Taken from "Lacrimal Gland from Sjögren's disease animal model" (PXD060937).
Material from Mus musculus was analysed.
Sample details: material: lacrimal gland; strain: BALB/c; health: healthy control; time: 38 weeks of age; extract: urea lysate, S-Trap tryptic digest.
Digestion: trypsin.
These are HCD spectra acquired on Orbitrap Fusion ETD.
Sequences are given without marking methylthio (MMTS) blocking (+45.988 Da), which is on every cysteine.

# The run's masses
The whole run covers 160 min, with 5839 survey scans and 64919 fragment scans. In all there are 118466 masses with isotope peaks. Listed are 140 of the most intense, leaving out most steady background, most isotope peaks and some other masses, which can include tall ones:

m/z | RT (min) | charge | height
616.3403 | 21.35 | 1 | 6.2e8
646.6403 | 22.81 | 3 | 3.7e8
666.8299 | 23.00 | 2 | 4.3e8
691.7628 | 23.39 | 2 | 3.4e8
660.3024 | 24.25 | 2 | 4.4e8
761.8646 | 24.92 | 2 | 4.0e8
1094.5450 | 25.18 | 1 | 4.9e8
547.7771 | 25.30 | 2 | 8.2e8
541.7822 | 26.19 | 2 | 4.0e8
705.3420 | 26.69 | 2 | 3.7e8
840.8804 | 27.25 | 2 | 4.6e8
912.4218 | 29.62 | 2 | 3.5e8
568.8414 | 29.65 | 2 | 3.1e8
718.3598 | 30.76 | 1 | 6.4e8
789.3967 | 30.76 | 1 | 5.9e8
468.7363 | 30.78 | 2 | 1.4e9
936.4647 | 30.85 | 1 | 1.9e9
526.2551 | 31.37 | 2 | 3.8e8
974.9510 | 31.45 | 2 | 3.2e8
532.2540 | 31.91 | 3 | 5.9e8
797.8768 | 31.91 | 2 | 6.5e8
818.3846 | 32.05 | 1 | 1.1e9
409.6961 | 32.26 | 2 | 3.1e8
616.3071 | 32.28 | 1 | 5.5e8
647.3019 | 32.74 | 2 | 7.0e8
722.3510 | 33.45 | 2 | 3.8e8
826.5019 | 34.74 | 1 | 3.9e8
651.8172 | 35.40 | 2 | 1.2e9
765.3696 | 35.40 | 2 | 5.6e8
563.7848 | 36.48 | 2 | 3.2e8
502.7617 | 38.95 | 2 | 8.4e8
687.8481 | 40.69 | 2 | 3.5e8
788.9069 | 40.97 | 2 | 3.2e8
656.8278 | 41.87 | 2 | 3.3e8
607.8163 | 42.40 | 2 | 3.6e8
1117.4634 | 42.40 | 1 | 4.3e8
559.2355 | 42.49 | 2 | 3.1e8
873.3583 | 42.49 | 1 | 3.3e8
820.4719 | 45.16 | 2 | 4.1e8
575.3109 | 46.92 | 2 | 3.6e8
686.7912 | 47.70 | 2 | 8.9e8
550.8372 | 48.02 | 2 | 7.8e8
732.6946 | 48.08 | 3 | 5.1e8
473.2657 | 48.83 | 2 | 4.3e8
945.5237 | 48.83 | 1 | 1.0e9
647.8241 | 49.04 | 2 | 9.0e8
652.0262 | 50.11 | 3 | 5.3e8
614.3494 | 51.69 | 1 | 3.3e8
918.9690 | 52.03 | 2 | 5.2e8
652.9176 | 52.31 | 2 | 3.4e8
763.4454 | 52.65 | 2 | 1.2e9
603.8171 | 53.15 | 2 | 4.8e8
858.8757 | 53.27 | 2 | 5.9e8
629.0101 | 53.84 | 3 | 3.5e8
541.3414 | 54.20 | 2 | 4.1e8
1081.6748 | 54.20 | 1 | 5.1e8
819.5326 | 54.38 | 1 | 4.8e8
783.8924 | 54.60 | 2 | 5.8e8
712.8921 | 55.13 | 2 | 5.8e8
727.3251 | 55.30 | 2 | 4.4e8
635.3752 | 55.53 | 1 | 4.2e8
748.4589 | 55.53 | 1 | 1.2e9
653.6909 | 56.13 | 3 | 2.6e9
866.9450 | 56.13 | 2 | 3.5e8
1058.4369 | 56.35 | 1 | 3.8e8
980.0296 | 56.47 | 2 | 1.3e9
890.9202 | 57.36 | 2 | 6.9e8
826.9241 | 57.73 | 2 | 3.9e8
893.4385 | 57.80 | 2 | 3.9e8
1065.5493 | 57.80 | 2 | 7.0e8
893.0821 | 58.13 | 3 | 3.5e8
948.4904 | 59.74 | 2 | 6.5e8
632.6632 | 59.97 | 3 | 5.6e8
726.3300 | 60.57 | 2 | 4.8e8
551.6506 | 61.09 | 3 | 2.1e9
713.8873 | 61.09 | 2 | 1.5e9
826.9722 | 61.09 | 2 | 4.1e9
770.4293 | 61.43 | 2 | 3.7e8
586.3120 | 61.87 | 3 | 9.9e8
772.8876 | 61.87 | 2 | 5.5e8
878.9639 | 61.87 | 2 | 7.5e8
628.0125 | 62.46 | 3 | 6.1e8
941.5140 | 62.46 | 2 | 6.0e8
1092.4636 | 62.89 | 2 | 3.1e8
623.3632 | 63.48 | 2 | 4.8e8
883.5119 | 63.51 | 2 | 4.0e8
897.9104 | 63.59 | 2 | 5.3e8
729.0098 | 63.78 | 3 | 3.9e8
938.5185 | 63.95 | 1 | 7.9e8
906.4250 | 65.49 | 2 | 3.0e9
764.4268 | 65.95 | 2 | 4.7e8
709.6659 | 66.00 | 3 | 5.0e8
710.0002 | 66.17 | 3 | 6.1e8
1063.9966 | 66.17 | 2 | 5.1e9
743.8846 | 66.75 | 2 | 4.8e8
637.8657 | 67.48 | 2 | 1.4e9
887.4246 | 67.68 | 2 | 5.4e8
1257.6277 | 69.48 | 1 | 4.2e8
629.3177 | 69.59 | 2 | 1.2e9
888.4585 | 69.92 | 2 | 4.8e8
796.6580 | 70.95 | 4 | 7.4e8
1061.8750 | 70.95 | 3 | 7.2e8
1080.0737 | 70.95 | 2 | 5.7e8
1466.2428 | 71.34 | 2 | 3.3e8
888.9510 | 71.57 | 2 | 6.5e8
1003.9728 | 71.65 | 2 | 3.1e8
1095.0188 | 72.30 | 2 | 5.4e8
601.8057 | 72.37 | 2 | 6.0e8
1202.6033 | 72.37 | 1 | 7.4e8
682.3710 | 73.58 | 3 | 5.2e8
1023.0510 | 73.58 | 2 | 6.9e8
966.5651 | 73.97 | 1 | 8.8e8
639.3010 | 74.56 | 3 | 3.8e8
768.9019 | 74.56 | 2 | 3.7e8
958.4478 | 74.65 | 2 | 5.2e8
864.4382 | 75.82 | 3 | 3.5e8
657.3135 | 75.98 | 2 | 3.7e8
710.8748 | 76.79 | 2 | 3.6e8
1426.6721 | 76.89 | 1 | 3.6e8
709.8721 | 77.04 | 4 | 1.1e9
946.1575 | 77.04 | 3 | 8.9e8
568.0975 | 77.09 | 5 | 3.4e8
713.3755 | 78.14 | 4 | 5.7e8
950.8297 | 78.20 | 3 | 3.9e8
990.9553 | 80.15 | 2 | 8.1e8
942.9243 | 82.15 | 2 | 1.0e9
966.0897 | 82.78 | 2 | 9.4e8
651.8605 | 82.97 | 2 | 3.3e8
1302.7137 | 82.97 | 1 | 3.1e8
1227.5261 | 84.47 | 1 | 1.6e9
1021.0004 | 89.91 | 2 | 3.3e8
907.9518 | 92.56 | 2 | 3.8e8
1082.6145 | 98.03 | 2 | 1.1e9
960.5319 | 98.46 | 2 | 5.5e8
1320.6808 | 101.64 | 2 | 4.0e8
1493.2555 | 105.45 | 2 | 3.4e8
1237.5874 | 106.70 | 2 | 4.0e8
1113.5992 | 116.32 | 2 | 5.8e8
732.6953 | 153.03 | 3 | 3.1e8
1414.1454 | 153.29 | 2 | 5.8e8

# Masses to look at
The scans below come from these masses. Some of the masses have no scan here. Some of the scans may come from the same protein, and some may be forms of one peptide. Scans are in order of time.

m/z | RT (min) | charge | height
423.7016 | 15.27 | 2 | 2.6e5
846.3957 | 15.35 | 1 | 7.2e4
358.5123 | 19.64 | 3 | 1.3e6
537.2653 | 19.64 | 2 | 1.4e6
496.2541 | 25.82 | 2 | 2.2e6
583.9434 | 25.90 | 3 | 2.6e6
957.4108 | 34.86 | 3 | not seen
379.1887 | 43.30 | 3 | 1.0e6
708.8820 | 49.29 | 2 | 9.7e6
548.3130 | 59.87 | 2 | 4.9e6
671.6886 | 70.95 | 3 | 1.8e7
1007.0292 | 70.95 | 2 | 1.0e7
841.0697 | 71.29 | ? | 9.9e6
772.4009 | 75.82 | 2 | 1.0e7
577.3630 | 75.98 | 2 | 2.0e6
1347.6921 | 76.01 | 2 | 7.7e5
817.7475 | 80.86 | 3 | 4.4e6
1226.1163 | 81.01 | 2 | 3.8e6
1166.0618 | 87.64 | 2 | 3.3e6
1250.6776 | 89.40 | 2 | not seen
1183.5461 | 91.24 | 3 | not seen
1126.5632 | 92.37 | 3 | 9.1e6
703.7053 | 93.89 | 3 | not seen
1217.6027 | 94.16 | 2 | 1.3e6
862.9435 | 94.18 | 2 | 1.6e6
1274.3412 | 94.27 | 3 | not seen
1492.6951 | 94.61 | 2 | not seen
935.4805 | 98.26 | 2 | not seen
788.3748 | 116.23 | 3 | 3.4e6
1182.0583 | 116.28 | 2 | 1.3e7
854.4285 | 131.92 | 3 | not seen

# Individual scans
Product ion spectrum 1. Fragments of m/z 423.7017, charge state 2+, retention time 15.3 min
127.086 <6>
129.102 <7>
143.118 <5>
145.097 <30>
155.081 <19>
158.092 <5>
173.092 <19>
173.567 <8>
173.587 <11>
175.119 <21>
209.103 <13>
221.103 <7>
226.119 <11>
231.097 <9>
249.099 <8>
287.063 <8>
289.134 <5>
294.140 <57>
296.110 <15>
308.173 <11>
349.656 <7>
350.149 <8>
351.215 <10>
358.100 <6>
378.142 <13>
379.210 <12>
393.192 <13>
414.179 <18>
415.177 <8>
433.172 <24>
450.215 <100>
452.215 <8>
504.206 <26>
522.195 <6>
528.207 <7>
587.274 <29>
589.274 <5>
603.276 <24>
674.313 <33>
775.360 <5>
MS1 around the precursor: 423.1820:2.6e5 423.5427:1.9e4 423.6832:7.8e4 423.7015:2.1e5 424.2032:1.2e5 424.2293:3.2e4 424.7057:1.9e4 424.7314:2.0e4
Sequence: ATAVAHCK 99%
Fragment assignments:
| m/z | ion |
|---|---|
| 129.102 | y1-H2O |
| 145.097 | a2 |
| 155.081 | b2-H2O |
| 173.092 | b2 |
| 226.119 | b3-H2O |
| 296.110 | y2 |
| 308.173 | int(VAH) |
| 358.100 | int(AHC) |
| 379.210 | int(AVAH) |
| 433.172 | y3 |
| 504.206 | y4 |
| 603.276 | y5 |
| 674.313 | y6 |
| 775.360 | y7 |

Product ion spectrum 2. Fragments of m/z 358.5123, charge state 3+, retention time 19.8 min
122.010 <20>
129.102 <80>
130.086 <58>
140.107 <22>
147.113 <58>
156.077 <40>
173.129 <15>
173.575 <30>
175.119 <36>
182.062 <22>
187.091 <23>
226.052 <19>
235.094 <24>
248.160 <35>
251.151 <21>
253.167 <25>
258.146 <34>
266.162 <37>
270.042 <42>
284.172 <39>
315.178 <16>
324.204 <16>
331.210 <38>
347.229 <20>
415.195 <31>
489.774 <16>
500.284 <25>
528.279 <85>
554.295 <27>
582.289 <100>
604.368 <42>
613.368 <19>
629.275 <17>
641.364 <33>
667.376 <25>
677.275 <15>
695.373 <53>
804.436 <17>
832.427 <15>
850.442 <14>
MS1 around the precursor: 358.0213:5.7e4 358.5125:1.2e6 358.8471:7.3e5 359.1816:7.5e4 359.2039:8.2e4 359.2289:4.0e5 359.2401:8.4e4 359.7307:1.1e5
Sequence: CLREEIHK 90%
Fragment assignments:
| m/z | ion |
|---|---|
| 122.010 | a1 |
| 129.102 | y1-H2O |
| 130.086 | y1-NH3 |
| 147.113 | y1 |
| 235.094 | a2 |
| 266.162 | y2-H2O |
| 284.172 | y2 |
| 677.275 | b5 |

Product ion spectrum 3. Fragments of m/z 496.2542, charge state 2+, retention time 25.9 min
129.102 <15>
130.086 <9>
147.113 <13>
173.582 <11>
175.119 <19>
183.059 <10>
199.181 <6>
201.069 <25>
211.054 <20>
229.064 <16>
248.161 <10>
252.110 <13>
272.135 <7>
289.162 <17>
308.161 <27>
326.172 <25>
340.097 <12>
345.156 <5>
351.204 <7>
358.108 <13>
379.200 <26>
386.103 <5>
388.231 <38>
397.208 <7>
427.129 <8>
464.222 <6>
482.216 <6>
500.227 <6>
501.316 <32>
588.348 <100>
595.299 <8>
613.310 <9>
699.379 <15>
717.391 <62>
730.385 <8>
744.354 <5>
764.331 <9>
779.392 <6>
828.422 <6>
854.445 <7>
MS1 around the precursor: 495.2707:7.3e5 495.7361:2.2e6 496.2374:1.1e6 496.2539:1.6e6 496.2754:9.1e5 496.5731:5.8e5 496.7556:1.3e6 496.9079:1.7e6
Sequence: HNFTIMTK 99%
Fragment assignments:
| m/z | ion |
|---|---|
| 129.102 | y1-H2O |
| 130.086 | y1-NH3 |
| 147.113 | y1 |
| 248.161 | y2 |
| 252.110 | b2 |
| 379.200 | y3 |
| 482.216 | b4-H2O |
| 500.227 | b4 |
| 595.299 | b5-H2O |
| 613.310 | b5 |
| 744.354 | b6 |
| 854.445 | y7 |

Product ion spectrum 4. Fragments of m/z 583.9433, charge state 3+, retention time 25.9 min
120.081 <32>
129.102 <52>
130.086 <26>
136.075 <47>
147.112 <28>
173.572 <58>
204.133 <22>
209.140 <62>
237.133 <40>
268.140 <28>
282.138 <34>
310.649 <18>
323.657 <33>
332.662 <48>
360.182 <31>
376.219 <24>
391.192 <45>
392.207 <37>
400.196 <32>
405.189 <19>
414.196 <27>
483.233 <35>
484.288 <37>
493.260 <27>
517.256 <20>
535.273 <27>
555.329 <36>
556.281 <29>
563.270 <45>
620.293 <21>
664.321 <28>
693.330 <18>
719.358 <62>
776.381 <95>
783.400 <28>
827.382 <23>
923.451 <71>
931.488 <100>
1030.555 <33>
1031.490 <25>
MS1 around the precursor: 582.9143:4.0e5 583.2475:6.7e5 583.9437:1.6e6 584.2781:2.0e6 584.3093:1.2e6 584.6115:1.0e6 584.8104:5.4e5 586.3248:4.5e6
Sequence: GDRPHTYFGPETSASK 99%
Fragment assignments:
| m/z | ion |
|---|---|
| 120.081 | Imm-F |
| 129.102 | y1-H2O |
| 130.086 | y1-NH3 |
| 136.075 | Imm-Y |
| 147.112 | y1 |
| 282.138 | b5++ |
| 323.657 | b6-H2O++ |
| 332.662 | b6++ |
| 360.182 | y7++ |
| 405.189 | b7-H2O++ |
| 414.196 | b7++ |
| 493.260 | y5 |
| 535.273 | a5 |
| 563.270 | b5 |
| 620.293 | b11-H2O++ |
| 664.321 | b6 |
| 719.358 | y7 |
| 776.381 | y8 |
| 827.382 | b7 |
| 923.451 | y9 |

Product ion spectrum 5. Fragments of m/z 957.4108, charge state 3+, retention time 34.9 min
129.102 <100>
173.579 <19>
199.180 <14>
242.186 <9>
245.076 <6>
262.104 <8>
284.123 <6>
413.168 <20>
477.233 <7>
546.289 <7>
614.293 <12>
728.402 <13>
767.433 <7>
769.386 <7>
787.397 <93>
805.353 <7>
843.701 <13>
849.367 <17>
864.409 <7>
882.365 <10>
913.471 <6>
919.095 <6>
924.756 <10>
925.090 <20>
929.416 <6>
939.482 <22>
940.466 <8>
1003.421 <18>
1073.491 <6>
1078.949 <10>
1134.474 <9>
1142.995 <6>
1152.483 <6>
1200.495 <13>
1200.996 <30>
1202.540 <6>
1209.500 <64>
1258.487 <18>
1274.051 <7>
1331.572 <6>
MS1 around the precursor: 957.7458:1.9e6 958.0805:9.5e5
Sequence: LLKPGEEPS(+79.97)EYTDEEDTKDHSKQD 85%
Fragment assignments:
| m/z | ion |
|---|---|
| 199.180 | a2 |
| 245.076 | y2-NH3 |
| 262.104 | y2 |
| 284.123 | int(PGE) |
| 413.168 | int(PGEE) |
| 477.233 | y4 |
| 614.293 | y5 |
| 767.433 | b7 |
| 924.756 | p-H3PO4+++ |
| 925.090 | p-H3PO4+++ iso1 |
| 940.466 | y8-H2O |
| 1003.421 | y17-H3PO4++ |
| 1073.491 | y9 |
| 1202.540 | y10 |
| 1209.500 | y21-H3PO4++ |
| 1258.487 | y21++ |
| 1331.572 | y11 |

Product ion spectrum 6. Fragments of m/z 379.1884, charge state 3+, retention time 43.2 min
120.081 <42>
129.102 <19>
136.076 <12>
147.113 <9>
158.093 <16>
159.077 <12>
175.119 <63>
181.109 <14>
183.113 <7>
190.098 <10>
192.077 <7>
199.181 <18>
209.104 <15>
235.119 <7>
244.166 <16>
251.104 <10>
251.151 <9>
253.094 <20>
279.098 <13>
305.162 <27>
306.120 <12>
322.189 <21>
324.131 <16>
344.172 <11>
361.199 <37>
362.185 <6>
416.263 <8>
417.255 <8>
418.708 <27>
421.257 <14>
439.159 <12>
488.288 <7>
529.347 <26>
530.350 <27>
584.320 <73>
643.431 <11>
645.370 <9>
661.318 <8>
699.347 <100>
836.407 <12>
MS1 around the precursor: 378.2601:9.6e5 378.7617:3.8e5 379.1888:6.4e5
Sequence: IDAHDYVFR 99%
Fragment assignments:
| m/z | ion |
|---|---|
| 120.081 | Imm-F |
| 136.076 | Imm-Y |
| 158.093 | y1-NH3 |
| 175.119 | y1 |
| 181.109 | int(AH-CO) |
| 209.104 | int(AH) |
| 251.104 | int(DY-CO) |
| 253.094 | int(HD) |
| 279.098 | int(DY) |
| 305.162 | y2-NH3 |
| 322.189 | y2 |
| 324.131 | int(DAH) |
| 418.708 | y6++ |
| 421.257 | y3 |
| 439.159 | int(DAHD) |
| 584.320 | y4 |
| 699.347 | y5 |
| 836.407 | y6 |

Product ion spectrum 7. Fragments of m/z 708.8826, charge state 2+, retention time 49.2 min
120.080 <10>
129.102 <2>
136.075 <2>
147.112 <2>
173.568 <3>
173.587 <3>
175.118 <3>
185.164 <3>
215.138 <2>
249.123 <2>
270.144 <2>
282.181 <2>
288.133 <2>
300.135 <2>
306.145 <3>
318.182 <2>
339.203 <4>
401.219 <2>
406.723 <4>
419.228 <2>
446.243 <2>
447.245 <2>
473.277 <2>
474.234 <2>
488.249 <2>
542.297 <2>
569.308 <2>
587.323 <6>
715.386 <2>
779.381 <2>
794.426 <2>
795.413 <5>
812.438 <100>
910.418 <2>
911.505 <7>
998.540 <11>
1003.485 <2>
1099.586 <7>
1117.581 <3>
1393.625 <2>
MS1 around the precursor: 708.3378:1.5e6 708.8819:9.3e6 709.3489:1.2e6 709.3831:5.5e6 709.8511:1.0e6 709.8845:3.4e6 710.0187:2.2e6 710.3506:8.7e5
Sequence: LGFTSVPQGQNLR 99%
Fragment assignments:
| m/z | ion |
|---|---|
| 120.080 | Imm-F |
| 175.118 | y1 |
| 249.123 | int(FT) |
| 288.133 | int(GFT-H2O) |
| 306.145 | int(GFT) |
| 318.182 | b3 |
| 401.219 | b4-H2O |
| 406.723 | y7++ |
| 419.228 | b4 |
| 488.249 | b5-H2O |
| 587.323 | y5 |
| 715.386 | y6 |
| 795.413 | y7-NH3 |
| 812.438 | y7 |
| 911.505 | y8 |
| 998.540 | y9 |
| 1099.586 | y10 |

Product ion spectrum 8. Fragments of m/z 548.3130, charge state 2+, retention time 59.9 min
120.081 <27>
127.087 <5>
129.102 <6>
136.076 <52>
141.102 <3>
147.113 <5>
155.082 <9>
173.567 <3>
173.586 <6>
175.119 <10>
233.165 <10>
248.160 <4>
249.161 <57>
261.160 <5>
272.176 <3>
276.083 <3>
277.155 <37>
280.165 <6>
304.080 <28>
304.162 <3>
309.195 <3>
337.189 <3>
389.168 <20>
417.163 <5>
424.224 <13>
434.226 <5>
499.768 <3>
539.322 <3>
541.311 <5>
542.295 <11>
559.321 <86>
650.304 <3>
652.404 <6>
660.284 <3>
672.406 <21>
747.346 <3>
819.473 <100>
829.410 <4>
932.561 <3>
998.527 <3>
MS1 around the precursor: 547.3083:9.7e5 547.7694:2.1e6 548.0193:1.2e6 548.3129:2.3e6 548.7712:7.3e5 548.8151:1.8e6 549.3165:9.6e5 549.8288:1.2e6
Sequence: YIFIPSSIR 99%
Fragment assignments:
| m/z | ion |
|---|---|
| 120.081 | Imm-F |
| 136.076 | Imm-Y |
| 175.119 | y1 |
| 233.165 | int(IF-CO) |
| 249.161 | a2 |
| 261.160 | int(IF) |
| 277.155 | b2 |
| 280.165 | y5++ |
| 424.224 | b3 |
| 541.311 | y5-H2O |
| 542.295 | y5-NH3 |
| 559.321 | y5 |
| 672.406 | y6 |
| 819.473 | y7 |
| 932.561 | y8 |

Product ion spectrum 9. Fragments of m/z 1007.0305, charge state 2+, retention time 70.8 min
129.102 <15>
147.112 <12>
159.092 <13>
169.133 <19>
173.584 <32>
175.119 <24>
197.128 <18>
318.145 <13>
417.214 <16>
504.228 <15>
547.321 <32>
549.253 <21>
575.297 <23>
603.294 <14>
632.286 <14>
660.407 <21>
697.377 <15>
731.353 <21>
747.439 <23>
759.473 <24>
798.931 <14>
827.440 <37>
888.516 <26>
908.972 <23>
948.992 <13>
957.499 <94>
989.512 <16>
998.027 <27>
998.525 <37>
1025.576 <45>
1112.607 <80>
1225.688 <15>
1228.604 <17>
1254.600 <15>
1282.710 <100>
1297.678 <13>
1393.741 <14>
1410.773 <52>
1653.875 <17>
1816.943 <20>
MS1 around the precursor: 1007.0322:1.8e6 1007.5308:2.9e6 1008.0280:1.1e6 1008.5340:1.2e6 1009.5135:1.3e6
Sequence: VPYGWQGLSHEVIASTLR 99%
Fragment assignments:
| m/z | ion |
|---|---|
| 159.092 | Imm-W |
| 169.133 | a2 |
| 175.119 | y1 |
| 197.128 | b2 |
| 318.145 | int(PYG) |
| 417.214 | b4 |
| 504.228 | int(PYGW) |
| 547.321 | y5 |
| 575.297 | a5 |
| 603.294 | b5 |
| 632.286 | int(PYGWQ) |
| 660.407 | y6 |
| 697.377 | y13-NH3++ |
| 731.353 | b6 |
| 759.473 | y7 |
| 798.931 | y14++ |
| 827.440 | y15++ |
| 888.516 | y8 |
| 908.972 | y16++ |
| 948.992 | y17-NH3++ |
| 957.499 | y17++ |
| 998.027 | p-H2O++ |
| 998.525 | p-NH3++ |
| 1025.576 | y9 |
| 1112.607 | y10 |
| 1225.688 | y11 |
| 1254.600 | b11 |
| 1282.710 | y12 |
| 1393.741 | y13-NH3 |
| 1410.773 | y13 |
| 1653.875 | y15 |
| 1816.943 | y16 |

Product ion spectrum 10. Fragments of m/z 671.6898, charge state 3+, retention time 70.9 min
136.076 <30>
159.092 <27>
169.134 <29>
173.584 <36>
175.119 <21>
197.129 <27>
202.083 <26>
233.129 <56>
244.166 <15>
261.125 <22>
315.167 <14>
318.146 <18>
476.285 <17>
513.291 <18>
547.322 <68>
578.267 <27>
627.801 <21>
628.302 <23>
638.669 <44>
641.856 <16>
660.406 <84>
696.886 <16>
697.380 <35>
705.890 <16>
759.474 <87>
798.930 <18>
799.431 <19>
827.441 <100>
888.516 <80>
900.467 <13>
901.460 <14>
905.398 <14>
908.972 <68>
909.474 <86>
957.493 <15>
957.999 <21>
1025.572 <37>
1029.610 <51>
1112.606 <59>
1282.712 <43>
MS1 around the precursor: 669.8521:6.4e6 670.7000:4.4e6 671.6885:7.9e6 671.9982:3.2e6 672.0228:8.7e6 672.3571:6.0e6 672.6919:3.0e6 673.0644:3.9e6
Same neutral mass as scan 9, in a different charge state and at about the same time. Shared peaks include scan 9's y8, y9, y10, y12, y14++, y15++, y16++ and y17++.
Sequence: VPYGWQGLSHEVIASTLR 99%
Fragment assignments:
| m/z | ion |
|---|---|
| 136.076 | Imm-Y |
| 159.092 | Imm-W |
| 169.134 | a2 |
| 175.119 | y1 |
| 197.129 | b2 |
| 233.129 | int(PY-CO) |
| 261.125 | int(PY) |
| 318.146 | int(PYG) |
| 476.285 | y4 |
| 513.291 | y9++ |
| 547.322 | y5 |
| 627.801 | b11++ |
| 628.302 | b11++ iso1 |
| 638.669 | y17+++ |
| 641.856 | y12++ |
| 660.406 | y6 |
| 696.886 | y13-H2O++ |
| 697.380 | y13-NH3++ |
| 705.890 | y13++ |
| 759.474 | y7 |
| 798.930 | y14++ |
| 799.431 | y14++ iso1 |
| 827.441 | y15++ |
| 888.516 | y8 |
| 900.467 | y16-NH3++ |
| 901.460 | b8 |
| 908.972 | y16++ |
| 909.474 | y16++ iso1 |
| 957.493 | y17++ |
| 957.999 | y17++ iso1 |
| 1025.572 | y9 |
| 1112.606 | y10 |
| 1282.712 | y12 |

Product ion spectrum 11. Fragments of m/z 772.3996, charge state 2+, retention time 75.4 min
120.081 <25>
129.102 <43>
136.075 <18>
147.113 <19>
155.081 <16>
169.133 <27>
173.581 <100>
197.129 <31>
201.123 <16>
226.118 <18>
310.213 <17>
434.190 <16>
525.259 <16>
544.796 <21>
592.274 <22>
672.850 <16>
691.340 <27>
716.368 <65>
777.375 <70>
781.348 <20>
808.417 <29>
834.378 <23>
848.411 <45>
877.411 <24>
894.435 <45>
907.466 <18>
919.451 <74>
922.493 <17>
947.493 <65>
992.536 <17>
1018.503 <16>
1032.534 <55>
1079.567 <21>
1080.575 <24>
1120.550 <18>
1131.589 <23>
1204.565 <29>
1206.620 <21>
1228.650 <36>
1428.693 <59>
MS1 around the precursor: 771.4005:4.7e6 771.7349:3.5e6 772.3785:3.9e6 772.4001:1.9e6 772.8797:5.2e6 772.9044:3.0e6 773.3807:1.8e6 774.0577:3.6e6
Sequence: DSLPVIAAPSMWTR 90%
Fragment assignments:
| m/z | ion |
|---|---|
| 310.213 | int(LPV) |
| 777.375 | y6 |
| 848.411 | y7 |
| 919.451 | y8 |
| 1032.534 | y9 |
| 1228.650 | y11 |

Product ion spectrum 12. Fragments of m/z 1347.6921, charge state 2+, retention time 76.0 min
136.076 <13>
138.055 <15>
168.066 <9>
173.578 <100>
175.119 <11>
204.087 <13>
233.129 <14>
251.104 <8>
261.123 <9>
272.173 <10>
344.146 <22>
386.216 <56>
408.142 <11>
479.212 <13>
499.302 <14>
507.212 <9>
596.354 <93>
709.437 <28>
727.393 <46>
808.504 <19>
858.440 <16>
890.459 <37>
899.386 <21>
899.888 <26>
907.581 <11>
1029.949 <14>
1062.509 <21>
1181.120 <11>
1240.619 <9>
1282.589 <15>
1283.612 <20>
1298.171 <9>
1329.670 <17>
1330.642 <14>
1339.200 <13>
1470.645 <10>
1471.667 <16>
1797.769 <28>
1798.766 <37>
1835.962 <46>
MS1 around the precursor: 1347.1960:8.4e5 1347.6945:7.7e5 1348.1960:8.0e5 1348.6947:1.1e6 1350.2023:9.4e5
Sequence: no reliable match
Several fragments fit a peptide of similar m/z: VEDYEPYPDDGMGYGDYPMLPNR (2+), giving y1 175.119, b3 344.146, y3 386.216, y4 499.302, b4 507.212, y6 727.393, y7 890.459, y9 1062.509, y11 1282.589, y13 1470.645, y16 1797.769

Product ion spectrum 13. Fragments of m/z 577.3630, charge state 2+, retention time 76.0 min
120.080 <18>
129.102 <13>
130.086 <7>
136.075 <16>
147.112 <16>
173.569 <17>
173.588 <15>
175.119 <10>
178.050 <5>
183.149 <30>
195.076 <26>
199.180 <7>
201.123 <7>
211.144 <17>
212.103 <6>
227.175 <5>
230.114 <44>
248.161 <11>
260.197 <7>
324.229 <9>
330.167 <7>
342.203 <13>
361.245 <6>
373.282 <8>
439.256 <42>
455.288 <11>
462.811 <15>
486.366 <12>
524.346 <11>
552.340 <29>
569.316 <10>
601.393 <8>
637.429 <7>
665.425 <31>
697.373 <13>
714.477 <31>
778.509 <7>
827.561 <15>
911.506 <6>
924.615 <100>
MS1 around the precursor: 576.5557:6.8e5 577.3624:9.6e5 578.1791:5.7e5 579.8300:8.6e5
Sequence: TQPILDILLK 90%
Fragment assignments:
| m/z | ion |
|---|---|
| 129.102 | y1-H2O |
| 130.086 | y1-NH3 |
| 147.112 | y1 |
| 183.149 | int(PI-CO) |
| 199.180 | int(IL-CO) |
| 211.144 | int(PI) |
| 212.103 | b2-H2O |
| 227.175 | int(IL) |
| 230.114 | b2 |
| 260.197 | y2 |
| 324.229 | int(PIL) |
| 342.203 | int(ILD) |
| 373.282 | y3 |
| 439.256 | int(PILD) |
| 455.288 | int(ILDI) |
| 462.811 | y8++ |
| 486.366 | y4 |
| 552.340 | int(PILDI) |
| 601.393 | y5 |
| 665.425 | int(PILDIL) |
| 714.477 | y6 |
| 827.561 | y7 |
| 924.615 | y8 |

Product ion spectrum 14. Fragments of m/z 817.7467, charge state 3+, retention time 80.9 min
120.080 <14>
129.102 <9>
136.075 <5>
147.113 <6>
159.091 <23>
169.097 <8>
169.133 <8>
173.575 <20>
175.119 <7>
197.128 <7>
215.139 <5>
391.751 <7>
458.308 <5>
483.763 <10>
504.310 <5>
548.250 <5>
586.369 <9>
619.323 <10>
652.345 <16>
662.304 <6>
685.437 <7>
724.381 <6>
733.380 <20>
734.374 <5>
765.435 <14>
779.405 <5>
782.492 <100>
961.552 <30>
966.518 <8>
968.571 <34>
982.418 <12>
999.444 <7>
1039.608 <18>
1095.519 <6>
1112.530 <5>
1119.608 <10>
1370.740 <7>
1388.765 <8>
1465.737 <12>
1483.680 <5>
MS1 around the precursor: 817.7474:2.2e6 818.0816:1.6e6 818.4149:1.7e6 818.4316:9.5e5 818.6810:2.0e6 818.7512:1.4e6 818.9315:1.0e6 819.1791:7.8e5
Sequence: QIEGHTICALGDGAAWPVQGLIR 90%
Fragment assignments:
| m/z | ion |
|---|---|
| 159.091 | Imm-W |
| 169.133 | int(PV-CO) |
| 175.119 | y1 |
| 197.128 | int(PV) |
| 215.139 | int(TI) |
| 391.751 | y7++ |
| 458.308 | y4 |
| 548.250 | b5-NH3 |
| 586.369 | y5 |
| 662.304 | b13-H2O++ |
| 685.437 | y6 |
| 779.405 | b7 |
| 782.492 | y7 |
| 968.571 | y8 |
| 982.418 | b9-NH3 |
| 999.444 | b9 |
| 1039.608 | y9 |
| 1112.530 | b10 |
| 1483.680 | b15 |

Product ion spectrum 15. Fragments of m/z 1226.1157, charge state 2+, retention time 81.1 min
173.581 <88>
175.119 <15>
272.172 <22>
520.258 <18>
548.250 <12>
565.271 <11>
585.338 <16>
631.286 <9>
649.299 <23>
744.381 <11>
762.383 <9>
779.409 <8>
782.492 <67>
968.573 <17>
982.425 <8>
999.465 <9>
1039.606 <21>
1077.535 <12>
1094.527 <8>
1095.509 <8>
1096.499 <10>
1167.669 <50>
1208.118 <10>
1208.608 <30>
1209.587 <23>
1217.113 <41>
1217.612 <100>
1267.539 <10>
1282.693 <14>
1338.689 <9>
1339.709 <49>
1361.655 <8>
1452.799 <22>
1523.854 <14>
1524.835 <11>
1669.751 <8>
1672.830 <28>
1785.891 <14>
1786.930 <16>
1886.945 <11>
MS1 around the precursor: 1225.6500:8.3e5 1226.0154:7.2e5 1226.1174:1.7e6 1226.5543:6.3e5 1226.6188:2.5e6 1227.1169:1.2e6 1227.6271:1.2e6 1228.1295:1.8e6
The same neutral mass as scan 14, at another charge and at about the same time. Recurring here: that scan's b7, y1, y7, y8 and y9.
Sequence: QIEGHTICALGDGAAWPVQGLIR 99%
Fragment assignments:
| m/z | ion |
|---|---|
| 175.119 | y1 |
| 548.250 | b5-NH3 |
| 565.271 | b5 |
| 649.299 | b6-NH3 |
| 762.383 | b7-NH3 |
| 779.409 | b7 |
| 782.492 | y7 |
| 968.573 | y8 |
| 982.425 | b9-NH3 |
| 1039.606 | y9 |
| 1094.527 | b10-H2O |
| 1095.509 | b10-NH3 |
| 1167.669 | y11 |
| 1217.113 | p-H2O++ |
| 1217.612 | p-NH3++ |
| 1267.539 | b12-NH3 |
| 1282.693 | y12 |
| 1339.709 | y13 |
| 1452.799 | y14 |
| 1523.854 | y15 |
| 1669.751 | b16 |
| 1672.830 | y16 |
| 1785.891 | y17 |
| 1886.945 | y18 |

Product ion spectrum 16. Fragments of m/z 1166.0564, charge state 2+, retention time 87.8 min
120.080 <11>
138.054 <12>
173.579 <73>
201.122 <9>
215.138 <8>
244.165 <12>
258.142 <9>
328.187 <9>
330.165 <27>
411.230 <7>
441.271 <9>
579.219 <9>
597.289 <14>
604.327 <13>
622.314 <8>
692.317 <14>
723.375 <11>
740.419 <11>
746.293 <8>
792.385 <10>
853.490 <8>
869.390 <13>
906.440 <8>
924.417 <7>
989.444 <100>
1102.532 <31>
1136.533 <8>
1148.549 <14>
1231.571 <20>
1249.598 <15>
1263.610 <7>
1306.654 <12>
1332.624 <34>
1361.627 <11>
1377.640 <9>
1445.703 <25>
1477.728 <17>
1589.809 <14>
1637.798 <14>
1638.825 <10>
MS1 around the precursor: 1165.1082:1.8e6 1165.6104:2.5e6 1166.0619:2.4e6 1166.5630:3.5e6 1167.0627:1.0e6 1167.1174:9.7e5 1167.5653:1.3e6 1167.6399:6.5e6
Sequence: TLDLSNNQLTEIPAELADCPK 90%
Fragment assignments:
| m/z | ion |
|---|---|
| 201.122 | int(LS) |
| 215.138 | b2 |
| 244.165 | y2 |
| 330.165 | b3 |
| 579.219 | y5 |
| 597.289 | int(PAELAD) |
| 692.317 | y6 |
| 869.390 | b8-NH3 |
| 989.444 | y9 |
| 1102.532 | y10 |
| 1231.571 | y11 |
| 1332.624 | y12 |
| 1445.703 | y13 |

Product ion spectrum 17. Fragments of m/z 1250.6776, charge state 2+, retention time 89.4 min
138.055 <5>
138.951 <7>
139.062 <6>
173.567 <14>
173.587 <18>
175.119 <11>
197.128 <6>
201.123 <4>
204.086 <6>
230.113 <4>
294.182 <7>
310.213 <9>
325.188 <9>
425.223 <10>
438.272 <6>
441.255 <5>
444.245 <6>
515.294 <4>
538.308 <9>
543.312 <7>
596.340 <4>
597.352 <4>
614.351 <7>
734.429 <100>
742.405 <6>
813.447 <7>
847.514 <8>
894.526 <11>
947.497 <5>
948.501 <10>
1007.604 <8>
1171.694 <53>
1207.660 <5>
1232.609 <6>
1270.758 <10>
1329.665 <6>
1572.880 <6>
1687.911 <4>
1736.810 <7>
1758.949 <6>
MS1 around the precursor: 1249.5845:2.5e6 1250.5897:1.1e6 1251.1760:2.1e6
Sequence: VTTQLAQADSSQVPNLIPVLMFK 99%
Fragment assignments:
| m/z | ion |
|---|---|
| 197.128 | int(VP) |
| 201.123 | b2 |
| 230.113 | int(TQ) |
| 294.182 | y2 |
| 310.213 | int(IPV) |
| 325.188 | int(QVP) |
| 425.223 | y3 |
| 438.272 | int(PNLI) |
| 441.255 | int(PVLM) |
| 444.245 | int(TTQL) |
| 538.308 | y4 |
| 543.312 | b5 |
| 596.340 | b6-H2O |
| 614.351 | b6 |
| 734.429 | y6 |
| 742.405 | b7 |
| 813.447 | b8 |
| 847.514 | y7 |
| 1171.694 | y10 |
| 1270.758 | y11 |
| 1329.665 | b13 |
| 1572.880 | y14 |
| 1687.911 | y15 |
| 1758.949 | y16 |

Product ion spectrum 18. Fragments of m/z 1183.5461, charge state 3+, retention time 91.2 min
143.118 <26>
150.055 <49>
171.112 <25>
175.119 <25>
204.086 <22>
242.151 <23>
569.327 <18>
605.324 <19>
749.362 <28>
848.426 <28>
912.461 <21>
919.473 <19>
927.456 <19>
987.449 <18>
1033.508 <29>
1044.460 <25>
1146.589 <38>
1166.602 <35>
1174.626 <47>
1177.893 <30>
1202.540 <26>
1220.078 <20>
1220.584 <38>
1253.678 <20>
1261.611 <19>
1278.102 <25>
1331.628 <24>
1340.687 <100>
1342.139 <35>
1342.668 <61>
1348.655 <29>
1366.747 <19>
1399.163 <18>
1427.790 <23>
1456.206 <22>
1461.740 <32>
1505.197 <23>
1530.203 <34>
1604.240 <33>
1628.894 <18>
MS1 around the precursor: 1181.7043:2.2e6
Sequence: GLATFCLDKDALRDEYDDLSDLNAVQMESVR 90%
Fragment assignments:
| m/z | ion |
|---|---|
| 143.118 | a2 |
| 171.112 | b2 |
| 175.119 | y1 |
| 242.151 | b3 |
| 749.362 | y6 |
| 848.426 | y7 |
| 919.473 | y8 |
| 1033.508 | y9 |
| 1044.460 | b18++ |
| 1146.589 | y10 |
| 1177.893 | p-NH3+++ |
| 1220.078 | y21++ |
| 1220.584 | y21++ iso1 |
| 1261.611 | y11 |
| 1331.628 | y12-NH3 |
| 1348.655 | y12 |
| 1399.163 | y24++ |
| 1461.740 | y13 |
| 1530.203 | b27++ |

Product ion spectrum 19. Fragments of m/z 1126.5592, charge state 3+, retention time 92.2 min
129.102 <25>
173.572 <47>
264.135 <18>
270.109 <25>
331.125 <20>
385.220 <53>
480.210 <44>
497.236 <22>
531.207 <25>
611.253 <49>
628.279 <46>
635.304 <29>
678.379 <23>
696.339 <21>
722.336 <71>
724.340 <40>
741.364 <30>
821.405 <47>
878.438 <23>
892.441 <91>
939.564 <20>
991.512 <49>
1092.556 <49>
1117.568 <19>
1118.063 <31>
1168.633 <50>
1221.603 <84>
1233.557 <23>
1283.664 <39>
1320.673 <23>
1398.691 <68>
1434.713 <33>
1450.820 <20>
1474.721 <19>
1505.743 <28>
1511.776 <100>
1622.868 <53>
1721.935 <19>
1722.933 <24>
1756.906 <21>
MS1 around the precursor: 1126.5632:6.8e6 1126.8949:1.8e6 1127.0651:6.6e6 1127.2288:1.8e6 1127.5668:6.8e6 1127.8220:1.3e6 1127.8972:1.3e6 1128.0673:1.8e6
Sequence: LKPPFPADVGVFGCPTTVANVETVAVSPTICR 90%
Fragment assignments:
| m/z | ion |
|---|---|
| 635.304 | y5 |
| 722.336 | y6 |
| 821.405 | y7 |
| 878.438 | b17-H2O++ |
| 892.441 | y8 |
| 991.512 | y9 |
| 1092.556 | y10 |
| 1221.603 | y11 |
| 1320.673 | y12 |
| 1434.713 | y13 |
| 1474.721 | b14 |
| 1505.743 | y14 |

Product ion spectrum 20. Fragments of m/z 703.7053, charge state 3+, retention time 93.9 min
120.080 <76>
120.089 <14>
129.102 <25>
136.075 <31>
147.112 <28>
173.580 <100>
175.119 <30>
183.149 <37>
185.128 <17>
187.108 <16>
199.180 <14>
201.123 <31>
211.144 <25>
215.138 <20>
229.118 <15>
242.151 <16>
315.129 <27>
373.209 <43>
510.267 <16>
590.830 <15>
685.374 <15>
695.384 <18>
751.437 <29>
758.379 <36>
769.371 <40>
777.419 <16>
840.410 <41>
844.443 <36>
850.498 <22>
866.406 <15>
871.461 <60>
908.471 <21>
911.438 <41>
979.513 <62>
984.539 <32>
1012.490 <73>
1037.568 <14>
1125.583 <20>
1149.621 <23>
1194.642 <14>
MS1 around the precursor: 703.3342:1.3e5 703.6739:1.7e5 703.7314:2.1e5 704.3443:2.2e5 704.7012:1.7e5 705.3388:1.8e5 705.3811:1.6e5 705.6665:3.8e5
Sequence: LPLMSLTDLLTAAMQHPEK 99%
Fragment assignments:
| m/z | ion |
|---|---|
| 129.102 | y1-H2O |
| 147.112 | y1 |
| 183.149 | a2 |
| 187.108 | y3++ |
| 201.123 | int(SL) |
| 211.144 | b2 |
| 215.138 | int(LT) |
| 229.118 | int(DL) |
| 373.209 | y3 |
| 510.267 | y4 |
| 769.371 | y6 |
| 840.410 | y7 |
| 871.461 | b8 |
| 908.471 | b17-H2O++ |
| 911.438 | y8 |
| 984.539 | b9 |
| 1012.490 | y9 |
| 1125.583 | y10 |

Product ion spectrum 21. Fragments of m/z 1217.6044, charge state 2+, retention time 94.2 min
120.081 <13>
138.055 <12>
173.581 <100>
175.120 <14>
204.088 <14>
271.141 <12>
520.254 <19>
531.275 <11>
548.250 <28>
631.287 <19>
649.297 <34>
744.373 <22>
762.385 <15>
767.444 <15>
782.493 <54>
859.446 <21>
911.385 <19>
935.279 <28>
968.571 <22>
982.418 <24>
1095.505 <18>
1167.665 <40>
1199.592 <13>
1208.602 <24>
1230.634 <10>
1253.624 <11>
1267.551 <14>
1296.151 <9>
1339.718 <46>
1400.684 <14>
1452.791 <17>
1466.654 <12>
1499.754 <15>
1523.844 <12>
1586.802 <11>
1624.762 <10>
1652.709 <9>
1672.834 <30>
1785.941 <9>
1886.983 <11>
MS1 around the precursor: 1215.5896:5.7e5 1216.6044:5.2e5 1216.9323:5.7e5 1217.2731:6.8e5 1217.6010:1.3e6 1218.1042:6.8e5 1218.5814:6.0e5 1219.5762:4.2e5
Compared with scan 15, the neutral mass is about 17.02 Da lighter. Recurring here: that scan's y7, y8, y11, y13, y14, y15, y16 and y18. Shifted by that mass: that scan's b5 to 548.250, b7 to 762.385, b16 to 1652.709.
Sequence: (-17.03)-QIEGHTICALGDGAAWPVQGLIR 90%
Fragment assignments:
| m/z | ion |
|---|---|
| 175.120 | y1 |
| 520.254 | a5 |
| 548.250 | b5 |
| 631.287 | b6-H2O |
| 649.297 | b6 |
| 744.373 | b7-H2O |
| 762.385 | b7 |
| 782.493 | y7 |
| 911.385 | b8 |
| 968.571 | y8 |
| 982.418 | b9 |
| 1095.505 | b10 |
| 1167.665 | y11 |
| 1208.602 | p-H2O++ |
| 1267.551 | b12 |
| 1339.718 | y13 |
| 1452.791 | y14 |
| 1466.654 | b15 |
| 1523.844 | y15 |
| 1652.709 | b16 |
| 1672.834 | y16 |
| 1785.941 | y17 |
| 1886.983 | y18 |

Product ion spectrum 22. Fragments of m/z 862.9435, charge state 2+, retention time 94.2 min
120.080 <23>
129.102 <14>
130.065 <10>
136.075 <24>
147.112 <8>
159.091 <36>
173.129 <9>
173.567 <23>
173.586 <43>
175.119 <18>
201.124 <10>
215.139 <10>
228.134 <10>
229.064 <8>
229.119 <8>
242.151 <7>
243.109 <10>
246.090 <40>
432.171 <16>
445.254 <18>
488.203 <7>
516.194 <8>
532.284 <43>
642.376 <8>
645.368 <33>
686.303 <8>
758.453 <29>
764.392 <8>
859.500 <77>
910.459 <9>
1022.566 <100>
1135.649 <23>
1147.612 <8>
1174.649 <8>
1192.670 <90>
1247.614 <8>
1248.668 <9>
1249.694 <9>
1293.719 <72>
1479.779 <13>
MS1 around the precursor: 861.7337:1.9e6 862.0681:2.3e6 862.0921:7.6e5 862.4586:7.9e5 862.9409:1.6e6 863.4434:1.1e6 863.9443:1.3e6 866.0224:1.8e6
Sequence: MNWTGLYTLLSGVNR 99%
Fragment assignments:
| m/z | ion |
|---|---|
| 136.075 | Imm-Y |
| 159.091 | Imm-W |
| 173.129 | int(LS-CO) |
| 175.119 | y1 |
| 201.124 | int(LS) |
| 215.139 | int(TL) |
| 229.064 | b2-NH3 |
| 246.090 | b2 |
| 432.171 | b3 |
| 445.254 | y4 |
| 516.194 | b4-NH3 |
| 532.284 | y5 |
| 645.368 | y6 |
| 686.303 | b6-NH3 |
| 758.453 | y7 |
| 859.500 | y8 |
| 1022.566 | y9 |
| 1135.649 | y10 |
| 1174.649 | y11-H2O |
| 1192.670 | y11 |
| 1293.719 | y12 |

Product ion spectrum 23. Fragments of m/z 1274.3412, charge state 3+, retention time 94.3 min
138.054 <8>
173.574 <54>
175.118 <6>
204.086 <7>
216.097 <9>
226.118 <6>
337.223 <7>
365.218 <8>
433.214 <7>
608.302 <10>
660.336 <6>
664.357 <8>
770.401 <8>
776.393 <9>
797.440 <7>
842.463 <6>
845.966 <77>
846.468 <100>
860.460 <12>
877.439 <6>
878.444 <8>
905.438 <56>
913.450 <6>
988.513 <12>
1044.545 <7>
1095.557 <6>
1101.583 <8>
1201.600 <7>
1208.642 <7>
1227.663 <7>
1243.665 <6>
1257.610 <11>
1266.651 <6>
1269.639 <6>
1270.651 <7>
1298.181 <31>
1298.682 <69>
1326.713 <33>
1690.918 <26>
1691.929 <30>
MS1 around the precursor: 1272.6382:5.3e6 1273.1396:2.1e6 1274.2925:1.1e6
Sequence: VLDLSGNALETLPPGEGLGPAEPPGLPQLQSLNLSGNR 90%
Fragment assignments:
| m/z | ion |
|---|---|
| 175.118 | y1 |
| 226.118 | int(GPA) |
| 365.218 | int(LPPG) |
| 433.214 | y4 |
| 660.336 | y6 |
| 770.401 | b8 |
| 797.440 | y15++ |
| 842.463 | y8-H2O |
| 845.966 | y16++ |
| 846.468 | y16++ iso1 |
| 860.460 | y8 |
| 988.513 | y9 |
| 1095.557 | b11-H2O |
| 1101.583 | y10 |
| 1208.642 | b12-H2O |
| 1298.181 | y26++ |
| 1298.682 | y26++ iso1 |
| 1326.713 | y12 |
| 1690.918 | y16 |
| 1691.929 | y16 iso1 |

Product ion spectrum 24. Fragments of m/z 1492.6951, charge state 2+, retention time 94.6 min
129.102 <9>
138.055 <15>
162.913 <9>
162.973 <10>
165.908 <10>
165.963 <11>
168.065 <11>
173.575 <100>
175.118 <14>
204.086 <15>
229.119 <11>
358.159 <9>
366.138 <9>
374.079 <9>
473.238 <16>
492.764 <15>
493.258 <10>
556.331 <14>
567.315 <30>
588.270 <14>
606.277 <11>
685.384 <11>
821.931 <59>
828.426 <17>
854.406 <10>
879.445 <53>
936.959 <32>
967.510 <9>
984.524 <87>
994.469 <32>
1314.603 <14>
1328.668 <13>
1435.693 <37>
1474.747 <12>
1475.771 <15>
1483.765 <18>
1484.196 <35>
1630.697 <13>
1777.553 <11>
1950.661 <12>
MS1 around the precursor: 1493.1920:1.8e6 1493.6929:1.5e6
Sequence: DLEFTIYDDDDVSPFLDGLEERPQR 90%
Fragment assignments:
| m/z | ion |
|---|---|
| 175.118 | y1 |
| 229.119 | b2 |
| 358.159 | b3 |
| 473.238 | int(PFLD) |
| 556.331 | y4 |
| 588.270 | b5-H2O |
| 606.277 | b5 |
| 821.931 | y14++ |
| 879.445 | y15++ |
| 936.959 | y16++ |
| 984.524 | y8 |
| 994.469 | y17++ |

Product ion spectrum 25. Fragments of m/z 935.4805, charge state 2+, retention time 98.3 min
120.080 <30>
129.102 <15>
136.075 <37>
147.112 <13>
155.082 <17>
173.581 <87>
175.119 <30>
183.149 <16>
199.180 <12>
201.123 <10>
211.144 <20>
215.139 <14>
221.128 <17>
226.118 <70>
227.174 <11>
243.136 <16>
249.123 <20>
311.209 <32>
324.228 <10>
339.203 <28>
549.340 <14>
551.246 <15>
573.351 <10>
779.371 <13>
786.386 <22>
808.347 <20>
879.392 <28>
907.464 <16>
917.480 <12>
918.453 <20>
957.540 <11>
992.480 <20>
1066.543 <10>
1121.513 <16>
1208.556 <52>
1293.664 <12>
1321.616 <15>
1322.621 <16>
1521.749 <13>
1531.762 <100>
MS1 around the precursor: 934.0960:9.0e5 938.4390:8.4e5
Sequence: PGALPLLSELAAADNCLR 99%
Fragment assignments:
| m/z | ion |
|---|---|
| 155.082 | b2 |
| 175.119 | y1 |
| 183.149 | int(LP-CO) |
| 199.180 | int(LL-CO) |
| 201.123 | int(LS) |
| 211.144 | int(LP) |
| 215.139 | int(EL-CO) |
| 226.118 | b3 |
| 227.174 | int(LL) |
| 243.136 | int(EL) |
| 311.209 | a4 |
| 324.228 | int(LPL) |
| 339.203 | b4 |
| 549.340 | b6 |
| 551.246 | y4 |
| 808.347 | y7 |
| 879.392 | y8 |
| 992.480 | y9 |
| 1121.513 | y10 |
| 1208.556 | y11 |
| 1321.616 | y12 |
| 1322.621 | y12 iso1 |
| 1531.762 | y14 |

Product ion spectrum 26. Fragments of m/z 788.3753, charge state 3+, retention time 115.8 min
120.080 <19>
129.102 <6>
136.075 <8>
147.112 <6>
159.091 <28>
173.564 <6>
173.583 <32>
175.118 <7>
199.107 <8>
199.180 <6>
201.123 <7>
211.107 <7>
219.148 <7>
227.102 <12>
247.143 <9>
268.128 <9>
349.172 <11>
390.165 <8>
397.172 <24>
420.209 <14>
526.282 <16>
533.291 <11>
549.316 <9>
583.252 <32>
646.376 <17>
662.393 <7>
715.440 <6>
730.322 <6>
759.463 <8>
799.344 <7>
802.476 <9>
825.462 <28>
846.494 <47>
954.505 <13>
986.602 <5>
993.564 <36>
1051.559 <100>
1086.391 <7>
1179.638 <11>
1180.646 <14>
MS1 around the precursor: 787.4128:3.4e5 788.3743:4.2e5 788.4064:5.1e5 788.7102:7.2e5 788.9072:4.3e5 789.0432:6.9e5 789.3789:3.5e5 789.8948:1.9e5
Sequence: VFIMDSCDELIPEYLNFIR 90%
Fragment assignments:
| m/z | ion |
|---|---|
| 120.080 | Imm-F |
| 136.075 | Imm-Y |
| 175.118 | y1 |
| 219.148 | a2 |
| 247.143 | b2 |
| 390.165 | int(PEY) |
| 526.282 | y8++ |
| 549.316 | y4 |
| 662.393 | y5 |
| 825.462 | y6 |
| 954.505 | y7 |
| 1051.559 | y8 |
| 1086.391 | b9 |

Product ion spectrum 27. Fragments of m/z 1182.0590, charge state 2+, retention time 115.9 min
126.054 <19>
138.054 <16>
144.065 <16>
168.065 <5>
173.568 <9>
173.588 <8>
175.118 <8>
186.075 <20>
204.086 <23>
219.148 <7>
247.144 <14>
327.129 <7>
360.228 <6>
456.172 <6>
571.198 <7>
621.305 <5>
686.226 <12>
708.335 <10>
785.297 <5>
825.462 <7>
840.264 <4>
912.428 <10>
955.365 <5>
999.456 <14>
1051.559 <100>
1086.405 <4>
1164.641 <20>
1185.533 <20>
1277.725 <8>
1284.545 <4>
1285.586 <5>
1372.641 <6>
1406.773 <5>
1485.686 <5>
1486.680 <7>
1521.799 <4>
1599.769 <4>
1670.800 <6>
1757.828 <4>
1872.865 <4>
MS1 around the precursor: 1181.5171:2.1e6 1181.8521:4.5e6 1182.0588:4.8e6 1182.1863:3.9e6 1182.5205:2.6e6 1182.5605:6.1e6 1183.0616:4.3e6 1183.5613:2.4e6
The same neutral mass as scan 26, in a different charge state and at about the same time. Shared peaks include that scan's b2, b9, y1, y6 and y8.
Sequence: VFIMDSCDELIPEYLNFIR 99%
Fragment assignments:
| m/z | ion |
|---|---|
| 175.118 | y1 |
| 219.148 | a2 |
| 247.144 | b2 |
| 360.228 | b3 |
| 825.462 | y6 |
| 1051.559 | y8 |
| 1086.405 | b9 |
| 1164.641 | y9 |
| 1277.725 | y10 |
| 1406.773 | y11 |
| 1521.799 | y12 |
| 1670.800 | y13 |
| 1757.828 | y14 |
| 1872.865 | y15 |

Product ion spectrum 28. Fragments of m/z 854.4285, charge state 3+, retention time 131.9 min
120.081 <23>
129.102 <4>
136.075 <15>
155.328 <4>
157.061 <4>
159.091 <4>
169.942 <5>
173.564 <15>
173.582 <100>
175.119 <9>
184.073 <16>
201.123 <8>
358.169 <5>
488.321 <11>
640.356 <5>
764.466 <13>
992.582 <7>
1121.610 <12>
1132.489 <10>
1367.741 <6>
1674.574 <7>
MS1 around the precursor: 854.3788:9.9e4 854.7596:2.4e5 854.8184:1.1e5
Sequence: DLMQTTEMMLFVEEVYLSLLR 90%
Fragment assignments:
| m/z | ion |
|---|---|
| 120.081 | Imm-F |
| 136.075 | Imm-Y |
| 175.119 | y1 |
| 201.123 | a2 |
| 488.321 | y4 |
| 764.466 | y6 |
| 992.582 | y8 |
| 1121.610 | y9 |
| 1367.741 | y11 |

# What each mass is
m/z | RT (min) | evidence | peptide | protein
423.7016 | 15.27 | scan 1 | ATAVAHCK | Rps16
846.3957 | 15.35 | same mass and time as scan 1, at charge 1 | ATAVAHCK | Rps16
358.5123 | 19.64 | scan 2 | CLREEIHK | Tmed10
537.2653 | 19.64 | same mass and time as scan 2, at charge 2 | CLREEIHK | Tmed10
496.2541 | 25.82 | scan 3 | HNFTIMTK | Cab39l (or a close relative)
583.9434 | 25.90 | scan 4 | GDRPHTYFGPETSASK | St6galnac2
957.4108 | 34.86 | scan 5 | LLKPGEEPS(+79.97)EYTDEEDTKDHSKQD | Pgrmc2
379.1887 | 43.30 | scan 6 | IDAHDYVFR | St6galnac2
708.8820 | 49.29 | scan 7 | LGFTSVPQGQNLR | St6galnac2
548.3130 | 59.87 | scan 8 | YIFIPSSIR | St6galnac2
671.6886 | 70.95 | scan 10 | VPYGWQGLSHEVIASTLR | St6galnac2
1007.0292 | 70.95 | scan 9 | VPYGWQGLSHEVIASTLR | St6galnac2
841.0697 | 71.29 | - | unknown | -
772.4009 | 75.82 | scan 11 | DSLPVIAAPSMWTR | -
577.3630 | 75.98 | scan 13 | TQPILDILLK | -
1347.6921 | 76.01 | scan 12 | unknown | -
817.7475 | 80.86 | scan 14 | QIEGHTICALGDGAAWPVQGLIR | Ndufv1
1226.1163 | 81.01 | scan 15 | QIEGHTICALGDGAAWPVQGLIR | Ndufv1
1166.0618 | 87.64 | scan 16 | TLDLSNNQLTEIPAELADCPK | Lrrc47
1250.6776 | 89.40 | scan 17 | VTTQLAQADSSQVPNLIPVLMFK | Focad
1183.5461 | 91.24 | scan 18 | GLATFCLDKDALRDEYDDLSDLNAVQMESVR | Pgrmc2
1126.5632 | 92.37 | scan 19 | LKPPFPADVGVFGCPTTVANVETVAVSPTICR | Ndufv1
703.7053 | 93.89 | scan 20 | LPLMSLTDLLTAAMQHPEK | Focad
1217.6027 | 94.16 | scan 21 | (-17.03)-QIEGHTICALGDGAAWPVQGLIR | Ndufv1
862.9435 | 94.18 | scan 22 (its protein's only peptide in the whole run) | MNWTGLYTLLSGVNR | Gjb1 (rests on one peptide)
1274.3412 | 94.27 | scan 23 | VLDLSGNALETLPPGEGLGPAEPPGLPQLQSLNLSGNR | Lrrc47
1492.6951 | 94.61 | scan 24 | DLEFTIYDDDDVSPFLDGLEERPQR | Psma1
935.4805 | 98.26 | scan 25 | PGALPLLSELAAADNCLR | Lrrc47
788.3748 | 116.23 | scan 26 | VFIMDSCDELIPEYLNFIR | Hsp90ab1
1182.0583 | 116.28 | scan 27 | VFIMDSCDELIPEYLNFIR | Hsp90ab1
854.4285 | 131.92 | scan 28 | DLMQTTEMMLFVEEVYLSLLR | Focad

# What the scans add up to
- Scans 4, 6, 7, 8, 9 and 10: 5 peptides of Alpha-N-acetylgalactosaminide alpha-2,6-sialyltransferase 2 (St6galnac2, P70277). These scans cover residues 109-126, 168-176, 213-234 and 255-270 of its 373 residues.
- Scans 5 and 18: 2 peptides of Membrane-associated progesterone receptor component 2 (Pgrmc2, Q80UU9). These scans cover residues 148-178 and 194-217 of its 217 residues.
- Scans 14, 15, 19 and 21: 2 peptides of NADH dehydrogenase [ubiquinone] flavoprotein 1, mitochondrial (Ndufv1, Q91YT0). These scans cover residues 225-256 and 418-440 of its 464 residues.
- Scans 16, 23 and 25: 3 peptides of Leucine-rich repeat-containing protein 47 (Lrrc47, Q505F5). These scans cover residues 105-142, 177-194 and 208-228 of its 581 residues.
- Scans 17, 20 and 28: 3 peptides of Focadhesin (Focad, A2AKG8). These scans cover residues 236-256, 474-496 and 1592-1610 of its 1798 residues.